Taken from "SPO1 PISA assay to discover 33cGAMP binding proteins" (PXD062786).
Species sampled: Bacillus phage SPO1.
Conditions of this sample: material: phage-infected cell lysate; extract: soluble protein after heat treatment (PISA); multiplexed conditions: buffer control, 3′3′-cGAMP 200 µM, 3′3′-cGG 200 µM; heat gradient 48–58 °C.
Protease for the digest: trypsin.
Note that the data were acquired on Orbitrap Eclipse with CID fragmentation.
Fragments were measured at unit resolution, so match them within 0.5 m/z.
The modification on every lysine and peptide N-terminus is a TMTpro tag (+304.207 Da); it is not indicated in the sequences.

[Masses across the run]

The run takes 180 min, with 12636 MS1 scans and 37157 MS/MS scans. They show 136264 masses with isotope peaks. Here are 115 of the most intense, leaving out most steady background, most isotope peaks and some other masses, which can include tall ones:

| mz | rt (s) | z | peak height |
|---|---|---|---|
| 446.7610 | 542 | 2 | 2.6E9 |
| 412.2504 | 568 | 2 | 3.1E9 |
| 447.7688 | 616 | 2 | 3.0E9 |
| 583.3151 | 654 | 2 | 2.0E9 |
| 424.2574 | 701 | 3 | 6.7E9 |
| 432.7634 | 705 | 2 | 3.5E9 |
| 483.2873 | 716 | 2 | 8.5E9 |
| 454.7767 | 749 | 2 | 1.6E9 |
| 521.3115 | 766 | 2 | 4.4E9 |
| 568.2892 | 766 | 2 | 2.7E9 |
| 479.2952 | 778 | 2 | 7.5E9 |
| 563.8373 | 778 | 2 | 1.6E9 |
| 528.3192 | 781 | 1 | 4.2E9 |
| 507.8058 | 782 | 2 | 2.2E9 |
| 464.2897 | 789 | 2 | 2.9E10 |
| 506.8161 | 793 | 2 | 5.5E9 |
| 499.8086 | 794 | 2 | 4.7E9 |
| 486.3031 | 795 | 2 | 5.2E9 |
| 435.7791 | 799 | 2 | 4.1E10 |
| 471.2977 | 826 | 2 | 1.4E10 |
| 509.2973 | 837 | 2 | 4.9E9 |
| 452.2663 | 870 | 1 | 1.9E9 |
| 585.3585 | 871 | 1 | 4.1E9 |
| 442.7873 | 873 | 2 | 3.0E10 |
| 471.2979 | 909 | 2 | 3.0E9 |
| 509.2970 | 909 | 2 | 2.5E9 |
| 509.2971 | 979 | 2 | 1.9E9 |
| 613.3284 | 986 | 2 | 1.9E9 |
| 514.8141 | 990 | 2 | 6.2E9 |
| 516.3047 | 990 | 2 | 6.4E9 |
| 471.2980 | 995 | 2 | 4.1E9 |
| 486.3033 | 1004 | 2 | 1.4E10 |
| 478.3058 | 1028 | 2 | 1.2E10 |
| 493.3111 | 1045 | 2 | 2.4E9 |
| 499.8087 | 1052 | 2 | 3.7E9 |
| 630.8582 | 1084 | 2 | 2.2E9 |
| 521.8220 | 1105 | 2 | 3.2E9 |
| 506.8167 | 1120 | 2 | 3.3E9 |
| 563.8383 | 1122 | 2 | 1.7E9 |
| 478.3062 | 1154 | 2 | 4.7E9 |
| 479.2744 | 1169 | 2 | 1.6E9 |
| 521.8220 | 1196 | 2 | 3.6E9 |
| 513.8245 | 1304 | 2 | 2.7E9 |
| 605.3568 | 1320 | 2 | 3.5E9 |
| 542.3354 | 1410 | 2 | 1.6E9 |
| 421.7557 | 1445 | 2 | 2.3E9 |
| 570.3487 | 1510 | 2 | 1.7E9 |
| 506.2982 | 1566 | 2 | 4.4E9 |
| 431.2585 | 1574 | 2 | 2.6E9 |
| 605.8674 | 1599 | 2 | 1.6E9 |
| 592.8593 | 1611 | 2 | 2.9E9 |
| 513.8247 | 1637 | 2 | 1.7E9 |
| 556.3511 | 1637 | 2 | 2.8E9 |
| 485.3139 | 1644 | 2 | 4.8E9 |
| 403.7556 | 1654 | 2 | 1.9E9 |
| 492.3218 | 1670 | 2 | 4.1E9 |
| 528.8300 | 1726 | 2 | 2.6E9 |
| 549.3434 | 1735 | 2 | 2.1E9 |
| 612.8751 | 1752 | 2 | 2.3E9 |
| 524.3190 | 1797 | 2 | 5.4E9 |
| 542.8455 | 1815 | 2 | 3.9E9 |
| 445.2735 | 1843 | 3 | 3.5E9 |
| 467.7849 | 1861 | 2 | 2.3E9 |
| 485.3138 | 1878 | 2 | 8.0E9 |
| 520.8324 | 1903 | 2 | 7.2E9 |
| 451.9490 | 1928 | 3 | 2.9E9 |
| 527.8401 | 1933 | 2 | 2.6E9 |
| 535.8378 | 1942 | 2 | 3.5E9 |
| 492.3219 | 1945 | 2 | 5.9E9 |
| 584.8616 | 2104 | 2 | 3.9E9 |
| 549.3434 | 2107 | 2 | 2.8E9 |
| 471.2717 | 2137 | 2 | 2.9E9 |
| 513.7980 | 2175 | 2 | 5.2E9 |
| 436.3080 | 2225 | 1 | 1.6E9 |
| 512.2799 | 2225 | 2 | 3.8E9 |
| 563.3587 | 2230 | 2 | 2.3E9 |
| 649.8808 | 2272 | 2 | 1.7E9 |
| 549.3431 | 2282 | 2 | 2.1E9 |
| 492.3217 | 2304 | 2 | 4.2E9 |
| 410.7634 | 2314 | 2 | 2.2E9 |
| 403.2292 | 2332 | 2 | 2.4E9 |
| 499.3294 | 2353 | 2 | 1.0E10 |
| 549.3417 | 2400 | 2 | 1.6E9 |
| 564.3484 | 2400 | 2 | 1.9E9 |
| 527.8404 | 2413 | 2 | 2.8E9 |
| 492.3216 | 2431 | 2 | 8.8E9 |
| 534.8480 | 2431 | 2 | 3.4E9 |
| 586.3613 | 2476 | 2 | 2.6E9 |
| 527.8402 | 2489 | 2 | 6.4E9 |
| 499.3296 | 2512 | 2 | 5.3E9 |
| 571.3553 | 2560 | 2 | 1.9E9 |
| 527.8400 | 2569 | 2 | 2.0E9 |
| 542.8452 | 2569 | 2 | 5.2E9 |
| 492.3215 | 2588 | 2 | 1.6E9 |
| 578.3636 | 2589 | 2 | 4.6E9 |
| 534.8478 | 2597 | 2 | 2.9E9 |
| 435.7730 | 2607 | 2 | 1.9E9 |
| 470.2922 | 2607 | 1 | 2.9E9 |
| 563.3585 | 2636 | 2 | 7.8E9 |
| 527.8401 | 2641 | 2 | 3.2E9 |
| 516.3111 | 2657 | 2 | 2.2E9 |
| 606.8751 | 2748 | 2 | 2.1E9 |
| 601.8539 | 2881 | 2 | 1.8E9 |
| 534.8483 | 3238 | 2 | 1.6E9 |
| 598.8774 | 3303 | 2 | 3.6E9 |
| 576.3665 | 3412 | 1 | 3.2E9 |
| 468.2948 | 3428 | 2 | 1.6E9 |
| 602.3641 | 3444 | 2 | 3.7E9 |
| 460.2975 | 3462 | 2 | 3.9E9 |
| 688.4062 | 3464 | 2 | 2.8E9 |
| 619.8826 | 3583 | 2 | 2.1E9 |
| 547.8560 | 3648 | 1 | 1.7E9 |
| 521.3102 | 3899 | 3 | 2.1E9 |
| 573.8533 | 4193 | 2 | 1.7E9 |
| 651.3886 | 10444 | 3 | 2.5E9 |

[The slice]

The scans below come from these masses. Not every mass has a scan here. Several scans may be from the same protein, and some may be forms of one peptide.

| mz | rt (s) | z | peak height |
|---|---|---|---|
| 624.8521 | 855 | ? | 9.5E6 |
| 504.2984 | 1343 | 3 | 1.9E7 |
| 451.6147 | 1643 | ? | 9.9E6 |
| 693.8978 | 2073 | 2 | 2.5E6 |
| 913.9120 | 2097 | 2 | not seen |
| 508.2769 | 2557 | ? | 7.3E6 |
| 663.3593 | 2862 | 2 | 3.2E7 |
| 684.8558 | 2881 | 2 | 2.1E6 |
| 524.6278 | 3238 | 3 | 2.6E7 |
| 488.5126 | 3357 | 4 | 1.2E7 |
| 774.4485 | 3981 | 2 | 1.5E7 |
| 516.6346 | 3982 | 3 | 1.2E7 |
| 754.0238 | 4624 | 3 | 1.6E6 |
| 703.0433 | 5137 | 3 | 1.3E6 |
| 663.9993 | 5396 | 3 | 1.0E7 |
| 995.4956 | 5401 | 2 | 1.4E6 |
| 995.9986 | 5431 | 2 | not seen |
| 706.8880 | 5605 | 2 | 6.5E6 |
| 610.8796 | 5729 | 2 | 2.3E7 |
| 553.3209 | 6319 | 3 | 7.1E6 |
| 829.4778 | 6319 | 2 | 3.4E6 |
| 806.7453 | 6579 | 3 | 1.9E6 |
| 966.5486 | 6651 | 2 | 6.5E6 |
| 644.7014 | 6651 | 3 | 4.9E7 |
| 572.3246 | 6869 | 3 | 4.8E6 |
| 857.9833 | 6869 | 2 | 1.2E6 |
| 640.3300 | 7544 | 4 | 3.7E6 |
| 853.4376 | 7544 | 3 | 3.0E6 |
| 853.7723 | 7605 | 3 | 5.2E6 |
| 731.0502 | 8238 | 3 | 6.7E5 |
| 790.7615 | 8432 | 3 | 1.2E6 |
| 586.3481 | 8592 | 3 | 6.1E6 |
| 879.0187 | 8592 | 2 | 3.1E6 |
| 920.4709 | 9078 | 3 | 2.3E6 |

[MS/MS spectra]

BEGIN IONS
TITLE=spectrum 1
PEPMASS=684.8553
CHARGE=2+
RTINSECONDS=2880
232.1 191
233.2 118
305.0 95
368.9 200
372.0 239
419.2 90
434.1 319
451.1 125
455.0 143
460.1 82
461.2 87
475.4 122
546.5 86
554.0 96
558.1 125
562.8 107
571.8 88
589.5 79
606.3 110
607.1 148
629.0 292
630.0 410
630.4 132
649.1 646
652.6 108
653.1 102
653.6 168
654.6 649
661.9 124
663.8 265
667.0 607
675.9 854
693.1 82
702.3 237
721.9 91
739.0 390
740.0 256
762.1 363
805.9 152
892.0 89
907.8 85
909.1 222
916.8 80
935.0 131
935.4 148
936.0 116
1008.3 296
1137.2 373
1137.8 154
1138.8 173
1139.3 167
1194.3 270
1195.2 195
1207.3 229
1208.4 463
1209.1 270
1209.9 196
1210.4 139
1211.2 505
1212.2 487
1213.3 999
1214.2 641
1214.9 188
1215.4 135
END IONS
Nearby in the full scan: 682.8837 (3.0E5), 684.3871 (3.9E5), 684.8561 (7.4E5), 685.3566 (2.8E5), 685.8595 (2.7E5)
Matched peaks: y2 at 232.1; b1 at 434.1; y4 at 460.1; y5 at 607.1; precursor-H2O++ at 675.9; b4 at 762.1; b5 at 909.1; y8 at 935.4; b6 at 1008.3; b7 at 1137.2; b8 at 1194.3; b8 iso1 at 1195.2
Best candidate: EEQAFVEGR [0.95]

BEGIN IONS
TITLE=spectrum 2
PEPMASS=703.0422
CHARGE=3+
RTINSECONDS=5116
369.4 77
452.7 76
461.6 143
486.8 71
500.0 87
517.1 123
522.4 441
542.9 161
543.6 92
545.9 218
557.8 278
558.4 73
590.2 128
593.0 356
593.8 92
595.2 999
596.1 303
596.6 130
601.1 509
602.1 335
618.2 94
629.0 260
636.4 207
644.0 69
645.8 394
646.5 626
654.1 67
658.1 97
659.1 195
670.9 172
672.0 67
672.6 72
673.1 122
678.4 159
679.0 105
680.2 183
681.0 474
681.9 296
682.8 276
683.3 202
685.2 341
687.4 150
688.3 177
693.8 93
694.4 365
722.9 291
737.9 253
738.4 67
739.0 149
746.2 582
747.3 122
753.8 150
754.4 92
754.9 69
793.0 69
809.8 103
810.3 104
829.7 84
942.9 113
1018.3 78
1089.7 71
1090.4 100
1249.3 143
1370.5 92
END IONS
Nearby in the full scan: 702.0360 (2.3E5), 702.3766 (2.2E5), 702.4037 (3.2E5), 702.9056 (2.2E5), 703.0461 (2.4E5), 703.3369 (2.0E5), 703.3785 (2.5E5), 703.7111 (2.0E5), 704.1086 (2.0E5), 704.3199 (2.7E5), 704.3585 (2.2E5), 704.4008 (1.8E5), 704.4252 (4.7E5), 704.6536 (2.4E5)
Matched peaks: b8++ at 522.4; b9++ at 557.8; b10++ at 593.0; y5 at 601.1; b11++ at 629.0; y13-H2O++ at 672.6; y13++ at 681.0; b12++ at 685.2; y6 at 738.4; b5 at 746.2; b5 iso1 at 747.3; b13++ at 753.8; y16++ at 810.3
Best candidate: LAAADPEAAAAIHPNNTR [0.90]

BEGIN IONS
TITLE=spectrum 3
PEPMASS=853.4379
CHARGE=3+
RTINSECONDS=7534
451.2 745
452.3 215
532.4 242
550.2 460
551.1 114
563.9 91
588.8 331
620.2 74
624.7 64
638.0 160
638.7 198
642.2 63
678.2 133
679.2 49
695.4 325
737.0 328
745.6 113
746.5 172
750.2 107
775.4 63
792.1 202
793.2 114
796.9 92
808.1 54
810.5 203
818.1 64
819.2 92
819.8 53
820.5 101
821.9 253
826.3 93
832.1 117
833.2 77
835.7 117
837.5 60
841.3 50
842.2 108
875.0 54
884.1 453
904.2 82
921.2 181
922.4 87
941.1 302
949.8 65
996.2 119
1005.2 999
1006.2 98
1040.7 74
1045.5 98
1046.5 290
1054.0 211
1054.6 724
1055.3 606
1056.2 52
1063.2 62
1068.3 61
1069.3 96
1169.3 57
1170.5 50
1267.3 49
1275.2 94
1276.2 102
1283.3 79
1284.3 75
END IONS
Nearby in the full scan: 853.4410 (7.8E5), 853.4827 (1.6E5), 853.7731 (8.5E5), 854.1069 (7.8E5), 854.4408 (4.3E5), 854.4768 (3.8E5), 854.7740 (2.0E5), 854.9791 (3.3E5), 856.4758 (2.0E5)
Matched peaks: y1 at 451.2; y1 iso1 at 452.3; y2 at 550.2; y2 iso1 at 551.1; b7++ at 588.8; b8++ at 638.7; y8++ at 642.2; y3 at 678.2; y3 iso1 at 679.2; b9++ at 695.4; b10++ at 745.6; y4-NH3 at 775.4; y4 at 792.1; y4 iso1 at 793.2; y11-H2O++ at 796.9; b4 or b11++ at 819.2; b12++ at 884.1; y5 at 921.2; y5 iso1 at 922.4; b13++ at 941.1; b14++ at 1005.2; b15-H2O++ at 1045.5; b15++ at 1054.6; b6 at 1063.2; y7 at 1169.3; b8 at 1275.2; y8 at 1283.3; y8 iso1 at 1284.3
Best candidate: THEM[Oxidation]EDLVNTFENQVK [0.99]

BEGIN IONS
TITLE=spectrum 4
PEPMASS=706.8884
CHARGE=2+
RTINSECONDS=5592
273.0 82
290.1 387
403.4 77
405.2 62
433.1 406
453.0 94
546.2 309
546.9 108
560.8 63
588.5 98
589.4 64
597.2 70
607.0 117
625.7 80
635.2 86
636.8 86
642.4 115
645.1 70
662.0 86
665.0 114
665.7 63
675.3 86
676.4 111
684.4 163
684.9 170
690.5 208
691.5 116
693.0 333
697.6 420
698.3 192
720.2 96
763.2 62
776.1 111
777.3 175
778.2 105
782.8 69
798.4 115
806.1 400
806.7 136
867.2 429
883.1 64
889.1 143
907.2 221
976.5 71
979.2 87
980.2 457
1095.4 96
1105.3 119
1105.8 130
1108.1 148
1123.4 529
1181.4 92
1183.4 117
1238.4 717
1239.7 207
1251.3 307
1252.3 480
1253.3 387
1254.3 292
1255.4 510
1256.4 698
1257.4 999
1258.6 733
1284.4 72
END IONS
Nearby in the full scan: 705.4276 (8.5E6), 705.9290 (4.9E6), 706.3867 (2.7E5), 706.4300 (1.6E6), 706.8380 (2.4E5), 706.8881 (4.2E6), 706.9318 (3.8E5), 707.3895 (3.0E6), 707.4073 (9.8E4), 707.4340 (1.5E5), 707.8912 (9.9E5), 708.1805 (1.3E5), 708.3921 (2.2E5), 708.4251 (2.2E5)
Matched peaks: y2-NH3 at 273.0; y2 at 290.1; a1 at 405.2; b1 at 433.1; b2 at 546.2; y5 at 607.0; a3 at 665.0; b3-H2O at 675.3; b3-NH3 at 676.4; b3 at 693.0; precursor-H2O++ at 697.6; y6 at 720.2; b4 at 806.1; y7 at 867.2; b5 at 907.2; b6-H2O at 976.5; y8 at 980.2; a7 at 1095.4; b7-H2O at 1105.3; b7 at 1123.4; b8 at 1238.4
Best candidate: QIFLTSEDR [0.99]

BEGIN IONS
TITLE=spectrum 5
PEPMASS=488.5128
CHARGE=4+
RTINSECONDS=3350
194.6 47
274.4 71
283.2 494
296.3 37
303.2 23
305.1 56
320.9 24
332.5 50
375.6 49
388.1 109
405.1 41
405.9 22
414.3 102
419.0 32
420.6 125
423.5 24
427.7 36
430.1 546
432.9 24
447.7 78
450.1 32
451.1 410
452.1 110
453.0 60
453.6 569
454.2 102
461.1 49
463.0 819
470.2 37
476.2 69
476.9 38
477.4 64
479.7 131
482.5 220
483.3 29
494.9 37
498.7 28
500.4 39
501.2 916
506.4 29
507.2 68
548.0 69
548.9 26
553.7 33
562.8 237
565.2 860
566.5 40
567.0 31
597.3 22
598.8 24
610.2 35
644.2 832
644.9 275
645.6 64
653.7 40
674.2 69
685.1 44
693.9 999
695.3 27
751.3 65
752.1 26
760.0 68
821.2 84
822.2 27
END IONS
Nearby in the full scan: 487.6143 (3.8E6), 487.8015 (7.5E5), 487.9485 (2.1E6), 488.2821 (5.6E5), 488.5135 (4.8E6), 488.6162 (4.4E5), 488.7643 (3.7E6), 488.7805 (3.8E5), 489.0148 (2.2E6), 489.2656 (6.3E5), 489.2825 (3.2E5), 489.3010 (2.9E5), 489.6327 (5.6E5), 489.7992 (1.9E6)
Matched peaks: y2++ at 283.2; a1 or y4++ at 414.3; b7+++ at 430.1; y1 at 451.1; y1 iso1 at 452.1; b8+++ at 463.0; b9+++ at 501.2; b6++ at 562.8; y2 at 565.2; b7++ at 644.2; b8++ at 693.9
Best candidate: HWEHTEYVNK [0.80]
Source protein: Gp2.62 (2.62, B6V2M6), if the peptide is right

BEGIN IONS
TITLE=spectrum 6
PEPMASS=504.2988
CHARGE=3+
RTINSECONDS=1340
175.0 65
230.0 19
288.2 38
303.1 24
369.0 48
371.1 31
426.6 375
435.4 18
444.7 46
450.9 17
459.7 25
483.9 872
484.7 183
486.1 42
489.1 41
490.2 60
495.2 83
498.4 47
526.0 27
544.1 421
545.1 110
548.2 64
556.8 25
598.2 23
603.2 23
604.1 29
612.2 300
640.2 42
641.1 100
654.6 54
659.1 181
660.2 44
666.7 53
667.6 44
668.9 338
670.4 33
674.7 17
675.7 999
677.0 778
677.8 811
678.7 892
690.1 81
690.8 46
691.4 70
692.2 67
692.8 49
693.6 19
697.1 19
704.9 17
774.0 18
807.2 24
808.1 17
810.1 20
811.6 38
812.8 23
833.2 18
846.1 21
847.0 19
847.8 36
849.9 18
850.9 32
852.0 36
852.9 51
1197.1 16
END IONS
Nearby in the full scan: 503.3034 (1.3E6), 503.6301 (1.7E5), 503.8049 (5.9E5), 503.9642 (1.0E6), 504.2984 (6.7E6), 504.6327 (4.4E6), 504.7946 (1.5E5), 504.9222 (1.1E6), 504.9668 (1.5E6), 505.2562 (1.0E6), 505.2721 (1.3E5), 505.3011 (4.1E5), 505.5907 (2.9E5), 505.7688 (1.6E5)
Matched peaks: y1 at 175.0; y2 at 288.2; b2++ at 426.6; precursor-H2O+++ at 498.4; y4 at 544.1; y4 iso1 at 545.1; b4++ at 548.2; b5++ at 612.2; y5-H2O at 641.1; y5 at 659.1; y5 iso1 at 660.2; b6++ at 668.9
Best candidate: KN[Deamidated]DQQIR [0.95]

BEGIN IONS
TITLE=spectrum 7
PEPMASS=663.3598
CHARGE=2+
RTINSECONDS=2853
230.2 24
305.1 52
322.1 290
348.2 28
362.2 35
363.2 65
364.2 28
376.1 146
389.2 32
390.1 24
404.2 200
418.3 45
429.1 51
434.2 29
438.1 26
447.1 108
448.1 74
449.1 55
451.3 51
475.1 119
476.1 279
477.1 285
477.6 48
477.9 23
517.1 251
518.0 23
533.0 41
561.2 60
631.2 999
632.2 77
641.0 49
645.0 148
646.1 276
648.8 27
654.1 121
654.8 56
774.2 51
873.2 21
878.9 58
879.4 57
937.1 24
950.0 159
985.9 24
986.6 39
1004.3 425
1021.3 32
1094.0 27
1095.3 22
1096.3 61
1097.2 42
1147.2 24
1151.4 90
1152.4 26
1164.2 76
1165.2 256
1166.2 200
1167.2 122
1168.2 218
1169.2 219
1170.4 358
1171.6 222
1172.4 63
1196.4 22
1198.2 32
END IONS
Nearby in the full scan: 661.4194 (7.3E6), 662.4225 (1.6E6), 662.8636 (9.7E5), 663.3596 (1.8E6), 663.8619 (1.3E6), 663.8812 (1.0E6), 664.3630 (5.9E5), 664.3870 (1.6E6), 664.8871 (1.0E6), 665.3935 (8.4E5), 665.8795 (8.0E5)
Matched peaks: y2-NH3 at 305.1; y2 at 322.1; a1 at 348.2; b1 at 376.1; b2-H2O at 429.1; b2 at 447.1; a3 at 476.1; b4 at 561.2; precursor-H2O++ at 654.1; b6 at 774.2; y8 at 879.4; b8 at 1004.3; b9 at 1151.4; b9 iso1 at 1152.4
Best candidate: AAGGVNTEFR [0.99]

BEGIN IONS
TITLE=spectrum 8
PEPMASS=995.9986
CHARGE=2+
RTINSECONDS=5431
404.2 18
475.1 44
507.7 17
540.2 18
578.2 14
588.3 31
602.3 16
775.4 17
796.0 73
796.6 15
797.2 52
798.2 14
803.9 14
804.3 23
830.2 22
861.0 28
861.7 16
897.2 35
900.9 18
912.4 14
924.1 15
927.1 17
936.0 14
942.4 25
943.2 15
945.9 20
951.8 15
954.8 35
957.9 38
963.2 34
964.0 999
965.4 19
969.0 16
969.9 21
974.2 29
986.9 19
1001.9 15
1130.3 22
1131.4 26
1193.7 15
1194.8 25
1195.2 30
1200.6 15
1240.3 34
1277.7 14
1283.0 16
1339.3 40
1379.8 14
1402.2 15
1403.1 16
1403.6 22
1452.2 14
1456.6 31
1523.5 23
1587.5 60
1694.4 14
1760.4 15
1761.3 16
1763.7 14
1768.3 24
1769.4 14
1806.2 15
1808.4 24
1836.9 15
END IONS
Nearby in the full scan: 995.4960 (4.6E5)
Matched peaks: b2 at 475.1; b3 at 588.3; b5 at 804.3; b12-NH3 at 1523.5
Best candidate: VALSEM[Oxidation]QDFAAGTSSR with an M+1 precursor [0.65]

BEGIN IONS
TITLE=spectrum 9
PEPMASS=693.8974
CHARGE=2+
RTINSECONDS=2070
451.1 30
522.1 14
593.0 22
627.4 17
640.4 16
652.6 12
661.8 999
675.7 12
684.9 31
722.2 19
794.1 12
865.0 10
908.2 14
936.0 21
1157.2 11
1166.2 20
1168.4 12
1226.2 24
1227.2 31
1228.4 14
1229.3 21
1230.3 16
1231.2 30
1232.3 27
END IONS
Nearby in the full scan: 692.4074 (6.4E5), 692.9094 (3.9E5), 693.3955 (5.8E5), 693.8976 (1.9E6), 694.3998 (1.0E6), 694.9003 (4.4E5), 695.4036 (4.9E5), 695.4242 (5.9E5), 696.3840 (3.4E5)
Matched peaks: y1 at 451.1; y2 at 522.1; y3 at 593.0; precursor-H2O++ at 684.9; b4 at 794.1
Best candidate: NM[Oxidation]VEAAK [0.90]

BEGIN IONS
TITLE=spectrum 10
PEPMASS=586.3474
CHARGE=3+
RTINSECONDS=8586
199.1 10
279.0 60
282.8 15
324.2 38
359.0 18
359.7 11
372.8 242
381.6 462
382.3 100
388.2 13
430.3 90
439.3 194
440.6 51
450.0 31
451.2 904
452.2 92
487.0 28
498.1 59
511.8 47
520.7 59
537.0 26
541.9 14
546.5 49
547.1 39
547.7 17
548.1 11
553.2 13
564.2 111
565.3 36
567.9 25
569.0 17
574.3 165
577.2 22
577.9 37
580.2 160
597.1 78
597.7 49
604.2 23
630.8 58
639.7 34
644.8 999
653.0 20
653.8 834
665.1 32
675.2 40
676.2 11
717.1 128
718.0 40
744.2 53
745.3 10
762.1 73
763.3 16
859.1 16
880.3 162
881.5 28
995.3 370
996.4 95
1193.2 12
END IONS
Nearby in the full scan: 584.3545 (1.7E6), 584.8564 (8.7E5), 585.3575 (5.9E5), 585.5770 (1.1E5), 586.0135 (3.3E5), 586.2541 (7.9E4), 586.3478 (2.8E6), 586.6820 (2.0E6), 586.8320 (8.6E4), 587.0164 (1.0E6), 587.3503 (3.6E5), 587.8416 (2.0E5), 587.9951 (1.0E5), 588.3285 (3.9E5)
Matched peaks: y4++ at 381.6; y5-H2O++ at 430.3; y5++ at 439.3; b5++ at 440.6; y1 at 451.2; y1 iso1 at 452.2; b6++ at 498.1; y6-H2O++ at 511.8; y6++ at 520.7; y2 at 564.2; y2 iso1 at 565.3; y7++ at 577.2; precursor-H2O+++ at 580.2; b3 at 604.2; b9-H2O++ at 644.8; b9++ at 653.8; y3 at 665.1; b4 at 717.1; b4 iso1 at 718.0; y4-H2O at 744.2; y4-H2O iso1 at 745.3; y4 at 762.1; b5 at 880.3; b5 iso1 at 881.5; b6 at 995.3; b6 iso1 at 996.4
Best candidate: LEGIYDPTIK [0.99]
Source protein: Gp2.62 (2.62, B6V2M6)

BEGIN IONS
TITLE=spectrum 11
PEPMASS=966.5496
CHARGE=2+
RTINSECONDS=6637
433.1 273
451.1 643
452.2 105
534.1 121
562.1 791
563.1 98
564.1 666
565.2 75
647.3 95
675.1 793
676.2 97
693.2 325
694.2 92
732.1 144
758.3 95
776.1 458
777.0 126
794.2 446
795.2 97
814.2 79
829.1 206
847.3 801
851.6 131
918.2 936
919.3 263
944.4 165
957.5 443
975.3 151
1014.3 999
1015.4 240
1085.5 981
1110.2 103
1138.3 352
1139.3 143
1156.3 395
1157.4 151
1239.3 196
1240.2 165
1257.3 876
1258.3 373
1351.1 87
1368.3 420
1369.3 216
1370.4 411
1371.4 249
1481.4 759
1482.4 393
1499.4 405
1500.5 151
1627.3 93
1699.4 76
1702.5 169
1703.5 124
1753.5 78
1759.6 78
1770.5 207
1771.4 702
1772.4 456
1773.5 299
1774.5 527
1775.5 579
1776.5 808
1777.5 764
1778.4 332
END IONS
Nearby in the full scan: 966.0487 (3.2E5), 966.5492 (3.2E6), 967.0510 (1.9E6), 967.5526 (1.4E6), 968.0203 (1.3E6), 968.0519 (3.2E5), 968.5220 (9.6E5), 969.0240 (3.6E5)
Matched peaks: b1 at 433.1; y1 at 451.1; y1 iso1 at 452.2; a2 at 534.1; b2 at 562.1; b2 iso1 at 563.1; y2 at 564.1; y2 iso1 at 565.2; a3 at 647.3; b3 at 675.1; b3 iso1 at 676.2; y3 at 693.2; y3 iso1 at 694.2; b4-H2O at 758.3; b4 at 776.1; b4 iso1 at 777.0; y4 at 794.2; y4 iso1 at 795.2; b5-H2O at 829.1; b5 at 847.3; b6 at 918.2; b6 iso1 at 919.3; precursor-H2O++ at 957.5; b7 at 975.3; y6 at 1014.3; y6 iso1 at 1015.4; y7 at 1085.5; b8 at 1138.3; b8 iso1 at 1139.3; y8 at 1156.3; y8 iso1 at 1157.4; b9 at 1239.3; b9 iso1 at 1240.2; y9 at 1257.3; y9 iso1 at 1258.3; b10 at 1368.3; b10 iso1 at 1369.3; y10 at 1370.4; y10 iso1 at 1371.4; b11 at 1481.4; b11 iso1 at 1482.4; y11 at 1499.4; y11 iso1 at 1500.5
Best candidate: QEITAAGYTELK [0.99]

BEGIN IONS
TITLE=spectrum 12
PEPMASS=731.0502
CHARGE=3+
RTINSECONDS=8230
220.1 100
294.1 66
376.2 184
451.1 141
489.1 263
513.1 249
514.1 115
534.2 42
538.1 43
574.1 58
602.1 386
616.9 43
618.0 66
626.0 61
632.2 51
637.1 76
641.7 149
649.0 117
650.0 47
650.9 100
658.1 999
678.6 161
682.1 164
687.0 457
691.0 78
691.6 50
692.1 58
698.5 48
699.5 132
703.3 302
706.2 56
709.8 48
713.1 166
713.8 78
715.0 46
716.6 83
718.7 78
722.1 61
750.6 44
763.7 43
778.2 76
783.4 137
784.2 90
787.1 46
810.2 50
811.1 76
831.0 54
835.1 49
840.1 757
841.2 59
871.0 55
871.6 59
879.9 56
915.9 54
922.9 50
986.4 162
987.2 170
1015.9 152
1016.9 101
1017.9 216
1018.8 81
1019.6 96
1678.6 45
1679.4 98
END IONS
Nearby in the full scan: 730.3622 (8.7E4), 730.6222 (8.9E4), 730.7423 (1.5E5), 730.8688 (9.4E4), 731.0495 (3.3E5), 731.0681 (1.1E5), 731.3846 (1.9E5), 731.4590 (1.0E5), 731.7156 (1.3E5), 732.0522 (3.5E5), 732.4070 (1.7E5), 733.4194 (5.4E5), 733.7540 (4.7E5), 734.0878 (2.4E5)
Matched peaks: y3 at 220.1; y6 at 513.1; y6 iso1 at 514.1; b3-NH3 at 632.2; b10++ at 641.7; b3 at 649.0; b3 iso1 at 650.0; b11-H2O++ at 682.1; b13++ at 783.4; y9 at 810.2; b14-H2O++ at 831.0; b14++ at 840.1; b17++ at 986.4; b14 at 1678.6
Best candidate: ENTSVSSGDTVAIIPPVSGG [0.90]

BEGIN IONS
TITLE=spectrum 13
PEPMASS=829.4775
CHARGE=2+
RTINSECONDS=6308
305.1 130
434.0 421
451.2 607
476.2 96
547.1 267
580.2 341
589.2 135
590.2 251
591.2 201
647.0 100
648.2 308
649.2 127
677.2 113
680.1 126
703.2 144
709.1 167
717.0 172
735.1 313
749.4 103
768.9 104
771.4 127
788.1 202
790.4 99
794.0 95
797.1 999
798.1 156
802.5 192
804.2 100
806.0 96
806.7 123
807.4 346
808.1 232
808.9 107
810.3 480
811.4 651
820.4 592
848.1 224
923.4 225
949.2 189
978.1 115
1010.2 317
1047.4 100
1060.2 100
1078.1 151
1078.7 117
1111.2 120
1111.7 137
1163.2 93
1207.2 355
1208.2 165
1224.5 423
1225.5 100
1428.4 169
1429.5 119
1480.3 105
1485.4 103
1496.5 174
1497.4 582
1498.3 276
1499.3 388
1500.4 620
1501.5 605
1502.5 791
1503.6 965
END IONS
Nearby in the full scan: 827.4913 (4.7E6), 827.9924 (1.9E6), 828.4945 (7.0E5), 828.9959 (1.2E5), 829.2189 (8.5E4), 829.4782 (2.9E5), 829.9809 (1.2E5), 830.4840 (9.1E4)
Matched peaks: b1 at 434.0; y1 at 451.2; b2 at 547.1; y2 at 580.2; b3 at 648.2; b3 iso1 at 649.2; y3 at 709.1; b4 at 735.1; y4 at 810.3; precursor-H2O++ at 820.4; y5 at 923.4; b6 at 949.2; y6 at 1010.2; y8 at 1224.5; y8 iso1 at 1225.5
Best candidate: ELTSLTEEK [0.99]

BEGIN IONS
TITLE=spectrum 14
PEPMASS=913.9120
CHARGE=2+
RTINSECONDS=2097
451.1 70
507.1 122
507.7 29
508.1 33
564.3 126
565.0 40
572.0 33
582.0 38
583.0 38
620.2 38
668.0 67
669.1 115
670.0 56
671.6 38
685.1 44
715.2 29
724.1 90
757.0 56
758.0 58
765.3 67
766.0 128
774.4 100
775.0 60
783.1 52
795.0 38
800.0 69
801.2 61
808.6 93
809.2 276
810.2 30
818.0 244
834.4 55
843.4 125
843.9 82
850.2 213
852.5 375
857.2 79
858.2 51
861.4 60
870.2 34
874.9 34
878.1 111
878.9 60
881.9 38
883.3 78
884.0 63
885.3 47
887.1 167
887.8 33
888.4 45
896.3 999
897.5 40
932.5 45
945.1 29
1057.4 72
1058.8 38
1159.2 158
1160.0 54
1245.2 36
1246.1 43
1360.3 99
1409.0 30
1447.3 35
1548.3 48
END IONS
Matched peaks: y6-NH3 at 565.0; y6 at 582.0; y7 at 669.1; y7 iso1 at 670.0; b4-NH3 at 765.3; y9 at 857.2; y9 iso1 at 858.2; b5 at 883.3; b7 at 1057.4; y12 at 1159.2
Best candidate: DTFNTSSTSNSTSSS [0.80]

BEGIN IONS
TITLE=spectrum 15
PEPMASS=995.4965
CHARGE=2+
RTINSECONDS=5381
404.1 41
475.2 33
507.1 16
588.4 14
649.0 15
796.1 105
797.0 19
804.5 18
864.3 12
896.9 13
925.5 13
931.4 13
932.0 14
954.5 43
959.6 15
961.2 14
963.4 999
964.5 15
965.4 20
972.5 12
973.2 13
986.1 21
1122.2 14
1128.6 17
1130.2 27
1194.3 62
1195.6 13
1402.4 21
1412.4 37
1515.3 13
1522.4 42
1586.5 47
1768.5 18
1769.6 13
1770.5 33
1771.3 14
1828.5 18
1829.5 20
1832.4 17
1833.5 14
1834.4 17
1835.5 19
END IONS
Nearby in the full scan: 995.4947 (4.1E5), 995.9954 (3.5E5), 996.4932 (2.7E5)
Matched peaks: b1 at 404.1; b2 at 475.2; y8 at 796.1; y8 iso1 at 797.0; precursor-H2O++ at 986.1; b8 at 1194.3; y13 at 1402.4; b10 at 1412.4; b12-H2O at 1522.4; y15 at 1586.5
Best candidate: VALSEM[Oxidation]QDFAAGTSSR [0.99]

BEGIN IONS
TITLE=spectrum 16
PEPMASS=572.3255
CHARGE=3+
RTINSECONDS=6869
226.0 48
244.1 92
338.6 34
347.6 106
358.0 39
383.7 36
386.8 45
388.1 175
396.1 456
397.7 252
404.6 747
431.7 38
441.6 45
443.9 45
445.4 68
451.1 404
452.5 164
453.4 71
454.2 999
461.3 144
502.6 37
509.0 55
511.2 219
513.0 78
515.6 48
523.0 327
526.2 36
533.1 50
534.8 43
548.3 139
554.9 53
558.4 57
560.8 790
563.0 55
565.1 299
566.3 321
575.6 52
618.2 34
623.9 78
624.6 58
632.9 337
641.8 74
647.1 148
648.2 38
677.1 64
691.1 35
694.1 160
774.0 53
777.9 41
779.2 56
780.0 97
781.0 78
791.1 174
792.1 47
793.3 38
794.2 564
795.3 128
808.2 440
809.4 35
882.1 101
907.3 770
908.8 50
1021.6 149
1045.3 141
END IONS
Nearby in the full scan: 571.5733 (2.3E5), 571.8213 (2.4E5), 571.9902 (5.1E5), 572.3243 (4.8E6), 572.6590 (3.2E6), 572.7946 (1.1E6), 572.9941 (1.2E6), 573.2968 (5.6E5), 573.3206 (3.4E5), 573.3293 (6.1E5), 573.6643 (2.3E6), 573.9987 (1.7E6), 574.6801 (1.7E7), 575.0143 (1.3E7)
Matched peaks: y3++ at 347.6; b4++ at 397.7; y4++ at 404.6; y1 at 451.1; b5++ at 454.2; y5++ at 461.3; b6++ at 511.2; b2 at 533.1; y6++ at 534.8; y2-NH3 at 548.3; y2 at 565.1; precursor-H2O+++ at 566.3; b7++ at 575.6; b8++ at 632.9; b3 at 647.1; b3 iso1 at 648.2; y3 at 694.1; b4 at 794.2; b4 iso1 at 795.3; y4 at 808.2; y4 iso1 at 809.4; b5 at 907.3; b6 at 1021.6
Best candidate: VENFINENK [0.99]

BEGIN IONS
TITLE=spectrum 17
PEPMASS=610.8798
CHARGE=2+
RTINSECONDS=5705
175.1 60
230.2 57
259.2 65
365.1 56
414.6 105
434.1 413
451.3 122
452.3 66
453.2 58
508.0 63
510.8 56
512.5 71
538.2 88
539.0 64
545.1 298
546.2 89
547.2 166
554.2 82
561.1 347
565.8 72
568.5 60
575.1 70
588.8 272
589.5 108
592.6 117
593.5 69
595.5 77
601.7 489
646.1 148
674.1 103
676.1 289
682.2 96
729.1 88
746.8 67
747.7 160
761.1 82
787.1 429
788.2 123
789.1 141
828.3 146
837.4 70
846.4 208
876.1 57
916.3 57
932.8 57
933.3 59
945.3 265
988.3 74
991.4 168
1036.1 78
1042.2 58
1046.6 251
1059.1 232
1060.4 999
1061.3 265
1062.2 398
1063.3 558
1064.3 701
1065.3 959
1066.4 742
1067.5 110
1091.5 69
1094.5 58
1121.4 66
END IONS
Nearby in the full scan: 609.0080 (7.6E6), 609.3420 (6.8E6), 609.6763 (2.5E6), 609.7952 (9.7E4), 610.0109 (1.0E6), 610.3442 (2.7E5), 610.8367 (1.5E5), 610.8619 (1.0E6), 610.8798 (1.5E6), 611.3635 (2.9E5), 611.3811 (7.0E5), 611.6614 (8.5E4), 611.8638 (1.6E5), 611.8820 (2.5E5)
Matched peaks: y1 at 175.1; b1 at 434.1; b2 at 547.2; y5 at 575.1; precursor-H2O++ at 601.7; b3 at 646.1; y6 at 674.1; y7 at 787.1; y7 iso1 at 788.2; b5-H2O at 828.3; b5 at 846.4; b6 at 945.3; b7 at 1046.6
Best candidate: ELVTVVTR [0.99]
Source protein: Gp2.62 (2.62, B6V2M6)

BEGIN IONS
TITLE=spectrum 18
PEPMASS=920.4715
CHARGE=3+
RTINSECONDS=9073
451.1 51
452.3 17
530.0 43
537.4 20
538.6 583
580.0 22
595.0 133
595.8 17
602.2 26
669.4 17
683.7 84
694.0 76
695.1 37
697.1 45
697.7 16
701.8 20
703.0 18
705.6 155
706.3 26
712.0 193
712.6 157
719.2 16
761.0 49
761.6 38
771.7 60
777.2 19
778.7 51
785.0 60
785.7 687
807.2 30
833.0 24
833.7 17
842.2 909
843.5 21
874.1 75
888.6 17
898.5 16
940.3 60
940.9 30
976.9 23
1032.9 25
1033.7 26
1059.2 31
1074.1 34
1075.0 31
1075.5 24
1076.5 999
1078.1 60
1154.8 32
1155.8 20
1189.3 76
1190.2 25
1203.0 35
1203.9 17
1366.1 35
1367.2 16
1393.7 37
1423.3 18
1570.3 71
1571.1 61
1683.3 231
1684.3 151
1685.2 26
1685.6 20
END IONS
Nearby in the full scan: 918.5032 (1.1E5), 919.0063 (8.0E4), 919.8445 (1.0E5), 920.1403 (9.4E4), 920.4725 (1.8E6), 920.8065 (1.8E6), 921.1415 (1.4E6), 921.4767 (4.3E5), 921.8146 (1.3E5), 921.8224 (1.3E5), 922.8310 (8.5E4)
Matched peaks: y1 at 451.1; y7++ at 538.6; y2 at 580.0; y8++ at 595.0; b10++ at 683.7; y3 at 694.0; y3 iso1 at 695.1; y10++ at 697.1; b11++ at 712.0; y11++ at 778.7; b12++ at 785.7; y4 at 807.2; b13++ at 842.2; y12++ at 843.5; b16++ at 976.9; b8 at 1074.1; y7 at 1076.5; b19++ at 1154.8; y8 at 1189.3; y8 iso1 at 1190.2; y10 at 1393.7; y12 at 1685.6
Best candidate: PSVNADGEEYGFLPGDINEK [0.99]
Source protein: Gp2.62 (2.62, B6V2M6)

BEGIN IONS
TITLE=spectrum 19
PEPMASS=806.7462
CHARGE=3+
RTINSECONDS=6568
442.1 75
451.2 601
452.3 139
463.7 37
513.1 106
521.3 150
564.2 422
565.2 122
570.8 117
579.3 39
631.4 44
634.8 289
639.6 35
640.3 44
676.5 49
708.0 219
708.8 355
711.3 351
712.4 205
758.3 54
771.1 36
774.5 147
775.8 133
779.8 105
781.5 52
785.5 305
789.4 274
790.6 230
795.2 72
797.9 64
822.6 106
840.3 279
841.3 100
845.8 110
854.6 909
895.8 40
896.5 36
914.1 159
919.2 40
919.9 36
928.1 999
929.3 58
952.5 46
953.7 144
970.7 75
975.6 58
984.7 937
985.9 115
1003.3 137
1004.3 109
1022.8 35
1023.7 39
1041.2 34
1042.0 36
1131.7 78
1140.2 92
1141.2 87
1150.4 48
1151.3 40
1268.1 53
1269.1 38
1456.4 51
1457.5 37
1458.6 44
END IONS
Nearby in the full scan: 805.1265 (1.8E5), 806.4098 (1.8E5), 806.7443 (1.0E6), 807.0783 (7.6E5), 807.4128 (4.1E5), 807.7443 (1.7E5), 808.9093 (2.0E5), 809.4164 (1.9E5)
Matched peaks: b1 at 442.1; y1 at 451.2; y1 iso1 at 452.3; b6++ at 463.7; b2 at 513.1; b7++ at 521.3; y2 at 564.2; y2 iso1 at 565.2; b8++ at 570.8; b9++ at 634.8; y7++ at 639.6; b10++ at 708.8; y3 at 711.3; y3 iso1 at 712.4; y10-H2O++ at 795.2; y4 at 840.3; y4 iso1 at 841.3; b12-NH3++ or b12-H2O++ at 845.8; b12++ at 854.6; y12-H2O++ at 895.8; b13++ at 928.1; y13++ at 953.7; b14++ at 984.7; y5 at 1003.3; y5 iso1 at 1004.3; b7 at 1041.2; y6 at 1150.4; y6 iso1 at 1151.3
Best candidate: HAPSNDDVQM[Oxidation]YEFLK [0.99]

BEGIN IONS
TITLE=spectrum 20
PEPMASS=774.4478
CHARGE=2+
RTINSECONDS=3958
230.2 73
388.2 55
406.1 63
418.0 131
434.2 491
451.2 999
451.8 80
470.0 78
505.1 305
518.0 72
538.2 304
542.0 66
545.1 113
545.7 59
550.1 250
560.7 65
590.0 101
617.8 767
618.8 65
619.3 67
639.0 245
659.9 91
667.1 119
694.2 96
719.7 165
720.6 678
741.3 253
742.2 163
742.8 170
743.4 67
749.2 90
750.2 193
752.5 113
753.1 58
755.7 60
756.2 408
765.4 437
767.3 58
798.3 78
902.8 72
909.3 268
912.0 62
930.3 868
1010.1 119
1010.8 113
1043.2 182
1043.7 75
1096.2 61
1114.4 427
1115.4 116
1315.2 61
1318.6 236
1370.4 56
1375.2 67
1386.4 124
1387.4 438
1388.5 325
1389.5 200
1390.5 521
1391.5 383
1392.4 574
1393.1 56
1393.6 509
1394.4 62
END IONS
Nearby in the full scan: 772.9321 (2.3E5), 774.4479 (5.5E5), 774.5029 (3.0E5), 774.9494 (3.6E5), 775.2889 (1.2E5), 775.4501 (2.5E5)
Matched peaks: a1 at 406.1; b1 at 434.2; y1 at 451.2; b2 at 505.1; y2 at 538.2; y4-NH3 at 750.2; precursor-H2O++ at 765.4; y4 at 767.3; b5 at 909.3; y5 at 930.3; y7 at 1114.4; y7 iso1 at 1115.4
Best candidate: EAIYQTSK [0.99]

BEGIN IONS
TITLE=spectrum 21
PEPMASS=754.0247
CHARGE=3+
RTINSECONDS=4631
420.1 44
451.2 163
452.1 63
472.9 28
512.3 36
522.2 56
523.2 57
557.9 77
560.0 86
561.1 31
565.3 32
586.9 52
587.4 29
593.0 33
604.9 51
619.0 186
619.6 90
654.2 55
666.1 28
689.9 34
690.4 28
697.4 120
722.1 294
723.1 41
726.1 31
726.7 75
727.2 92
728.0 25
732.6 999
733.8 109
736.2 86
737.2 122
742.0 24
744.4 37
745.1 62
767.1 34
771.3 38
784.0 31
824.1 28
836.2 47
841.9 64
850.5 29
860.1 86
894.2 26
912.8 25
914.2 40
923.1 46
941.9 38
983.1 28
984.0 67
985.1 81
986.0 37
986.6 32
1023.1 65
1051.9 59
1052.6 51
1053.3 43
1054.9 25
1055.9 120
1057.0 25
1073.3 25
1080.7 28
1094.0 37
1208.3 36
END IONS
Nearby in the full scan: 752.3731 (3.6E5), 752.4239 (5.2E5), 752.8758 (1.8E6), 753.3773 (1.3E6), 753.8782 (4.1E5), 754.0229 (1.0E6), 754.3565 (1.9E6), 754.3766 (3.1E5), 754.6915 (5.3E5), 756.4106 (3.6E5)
Matched peaks: b1 at 420.1; y4 at 472.9; y5 at 560.0; y5 iso1 at 561.1; b9++ at 619.0; b4 at 767.1; b5 at 824.1; y7 at 860.1; b13++ at 894.2; b6 at 923.1; y8 at 1023.1; y10 at 1208.3
Best candidate: DM[Oxidation]EAGVENAYYHSIANR [0.90]

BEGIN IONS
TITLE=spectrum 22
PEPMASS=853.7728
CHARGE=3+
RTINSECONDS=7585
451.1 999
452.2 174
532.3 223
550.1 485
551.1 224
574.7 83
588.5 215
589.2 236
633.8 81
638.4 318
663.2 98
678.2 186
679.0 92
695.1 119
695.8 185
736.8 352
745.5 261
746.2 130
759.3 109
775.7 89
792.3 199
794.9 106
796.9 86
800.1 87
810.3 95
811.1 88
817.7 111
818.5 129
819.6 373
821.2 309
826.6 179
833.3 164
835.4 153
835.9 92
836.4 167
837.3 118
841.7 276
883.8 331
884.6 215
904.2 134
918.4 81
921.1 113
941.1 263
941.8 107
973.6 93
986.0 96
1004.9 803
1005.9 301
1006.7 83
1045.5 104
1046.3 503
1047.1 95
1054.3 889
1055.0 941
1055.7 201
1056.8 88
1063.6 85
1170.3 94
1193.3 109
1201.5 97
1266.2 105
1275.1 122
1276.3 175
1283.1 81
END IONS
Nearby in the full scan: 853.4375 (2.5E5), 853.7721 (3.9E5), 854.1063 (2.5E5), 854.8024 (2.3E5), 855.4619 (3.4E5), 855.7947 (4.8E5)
Matched peaks: y1 at 451.1; y1 iso1 at 452.2; y2 at 550.1; y2 iso1 at 551.1; b7++ at 588.5; b8++ at 638.4; y3 at 678.2; y3 iso1 at 679.0; b9++ at 695.1; b10-H2O++ at 736.8; y4 at 792.3; b11++ at 819.6; b12++ at 883.8; b13++ at 941.1; b14++ at 1004.9; b15++ at 1055.0
Best candidate: THEM[Oxidation]EDLVNTFENQVK with an M+1 precursor [0.98]

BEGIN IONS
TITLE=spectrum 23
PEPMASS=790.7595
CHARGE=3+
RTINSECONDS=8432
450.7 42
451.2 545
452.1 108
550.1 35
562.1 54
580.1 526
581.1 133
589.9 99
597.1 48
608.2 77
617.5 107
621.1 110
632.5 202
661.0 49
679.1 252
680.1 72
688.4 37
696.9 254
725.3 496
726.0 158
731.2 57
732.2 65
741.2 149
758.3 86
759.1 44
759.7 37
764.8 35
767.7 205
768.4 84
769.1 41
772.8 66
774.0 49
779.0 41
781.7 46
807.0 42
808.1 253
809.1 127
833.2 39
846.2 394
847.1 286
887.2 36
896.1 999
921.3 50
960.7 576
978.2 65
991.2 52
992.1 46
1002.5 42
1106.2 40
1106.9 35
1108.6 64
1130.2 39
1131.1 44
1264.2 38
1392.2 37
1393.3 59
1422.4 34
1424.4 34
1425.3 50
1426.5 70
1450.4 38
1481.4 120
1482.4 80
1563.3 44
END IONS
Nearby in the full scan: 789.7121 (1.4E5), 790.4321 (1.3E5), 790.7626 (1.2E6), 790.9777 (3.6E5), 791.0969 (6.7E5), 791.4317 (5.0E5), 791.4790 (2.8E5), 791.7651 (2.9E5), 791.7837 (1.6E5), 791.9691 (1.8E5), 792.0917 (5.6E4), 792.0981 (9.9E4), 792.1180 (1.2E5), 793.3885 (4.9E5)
Matched peaks: y1 at 451.2; y1 iso1 at 452.1; y2-H2O at 562.1; y2 at 580.1; y2 iso1 at 581.1; y8++ at 589.9; b9++ at 632.5; y3 at 679.1; y3 iso1 at 680.1; b10++ at 696.9; b11++ at 725.3; b4 at 731.2; b12-H2O++ at 772.8; b12++ at 781.7; y4 at 808.1; y4 iso1 at 809.1; b5 or b13++ at 846.2; b14++ at 896.1; y5 at 921.3; b15++ at 960.7
Best candidate: AELLDQM[Oxidation]AAEGIEVEK [0.99]

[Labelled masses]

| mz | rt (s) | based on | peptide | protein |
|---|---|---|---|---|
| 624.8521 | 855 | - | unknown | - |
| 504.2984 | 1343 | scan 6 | KN[Deamidated]DQQIR | - |
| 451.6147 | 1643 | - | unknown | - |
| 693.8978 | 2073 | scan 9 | NM[Oxidation]VEAAK | - |
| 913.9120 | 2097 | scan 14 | DTFNTSSTSNSTSSS (uncertain) | - |
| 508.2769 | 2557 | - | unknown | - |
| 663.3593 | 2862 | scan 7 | AAGGVNTEFR | - |
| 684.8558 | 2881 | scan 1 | EEQAFVEGR | - |
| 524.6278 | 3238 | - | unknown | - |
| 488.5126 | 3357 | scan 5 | HWEHTEYVNK (uncertain) | Gp2.62 (B6V2M6), if the peptide is right |
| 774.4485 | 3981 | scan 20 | EAIYQTSK | - |
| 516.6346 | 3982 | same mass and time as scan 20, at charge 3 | EAIYQTSK | - |
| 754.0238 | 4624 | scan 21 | DM[Oxidation]EAGVENAYYHSIANR | - |
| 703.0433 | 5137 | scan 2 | LAAADPEAAAAIHPNNTR | - |
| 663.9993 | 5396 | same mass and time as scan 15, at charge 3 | VALSEM[Oxidation]QDFAAGTSSR | - |
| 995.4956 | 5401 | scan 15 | VALSEM[Oxidation]QDFAAGTSSR | - |
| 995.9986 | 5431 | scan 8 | VALSEM[Oxidation]QDFAAGTSSR with an M+1 precursor (uncertain) | - |
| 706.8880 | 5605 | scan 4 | QIFLTSEDR | - |
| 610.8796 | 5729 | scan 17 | ELVTVVTR | Gp2.62 (B6V2M6) |
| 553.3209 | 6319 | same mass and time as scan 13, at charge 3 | ELTSLTEEK | - |
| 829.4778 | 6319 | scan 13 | ELTSLTEEK | - |
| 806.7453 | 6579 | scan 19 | HAPSNDDVQM[Oxidation]YEFLK | - |
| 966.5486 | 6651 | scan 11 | QEITAAGYTELK | - |
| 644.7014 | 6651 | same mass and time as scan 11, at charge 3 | QEITAAGYTELK | - |
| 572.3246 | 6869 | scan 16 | VENFINENK | - |
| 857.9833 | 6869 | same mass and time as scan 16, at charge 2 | VENFINENK | - |
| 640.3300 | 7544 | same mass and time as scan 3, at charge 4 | THEM[Oxidation]EDLVNTFENQVK | - |
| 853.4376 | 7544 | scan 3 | THEM[Oxidation]EDLVNTFENQVK | - |
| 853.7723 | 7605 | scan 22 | THEM[Oxidation]EDLVNTFENQVK with an M+1 precursor | - |
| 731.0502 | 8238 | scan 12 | ENTSVSSGDTVAIIPPVSGG | - |
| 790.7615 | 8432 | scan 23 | AELLDQM[Oxidation]AAEGIEVEK | - |
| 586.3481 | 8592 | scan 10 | LEGIYDPTIK | Gp2.62 (B6V2M6) |
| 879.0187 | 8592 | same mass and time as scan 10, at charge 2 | LEGIYDPTIK | Gp2.62 (B6V2M6) |
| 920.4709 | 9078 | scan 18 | PSVNADGEEYGFLPGDINEK | Gp2.62 (B6V2M6) |

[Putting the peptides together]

- Scans 10, 17 and 18: 3 peptides of Gp2.62 (2.62, B6V2M6). These scans cover residues 50-59, 135-154 and 211-218 of its 298 residues. Scan 5 may belong here too.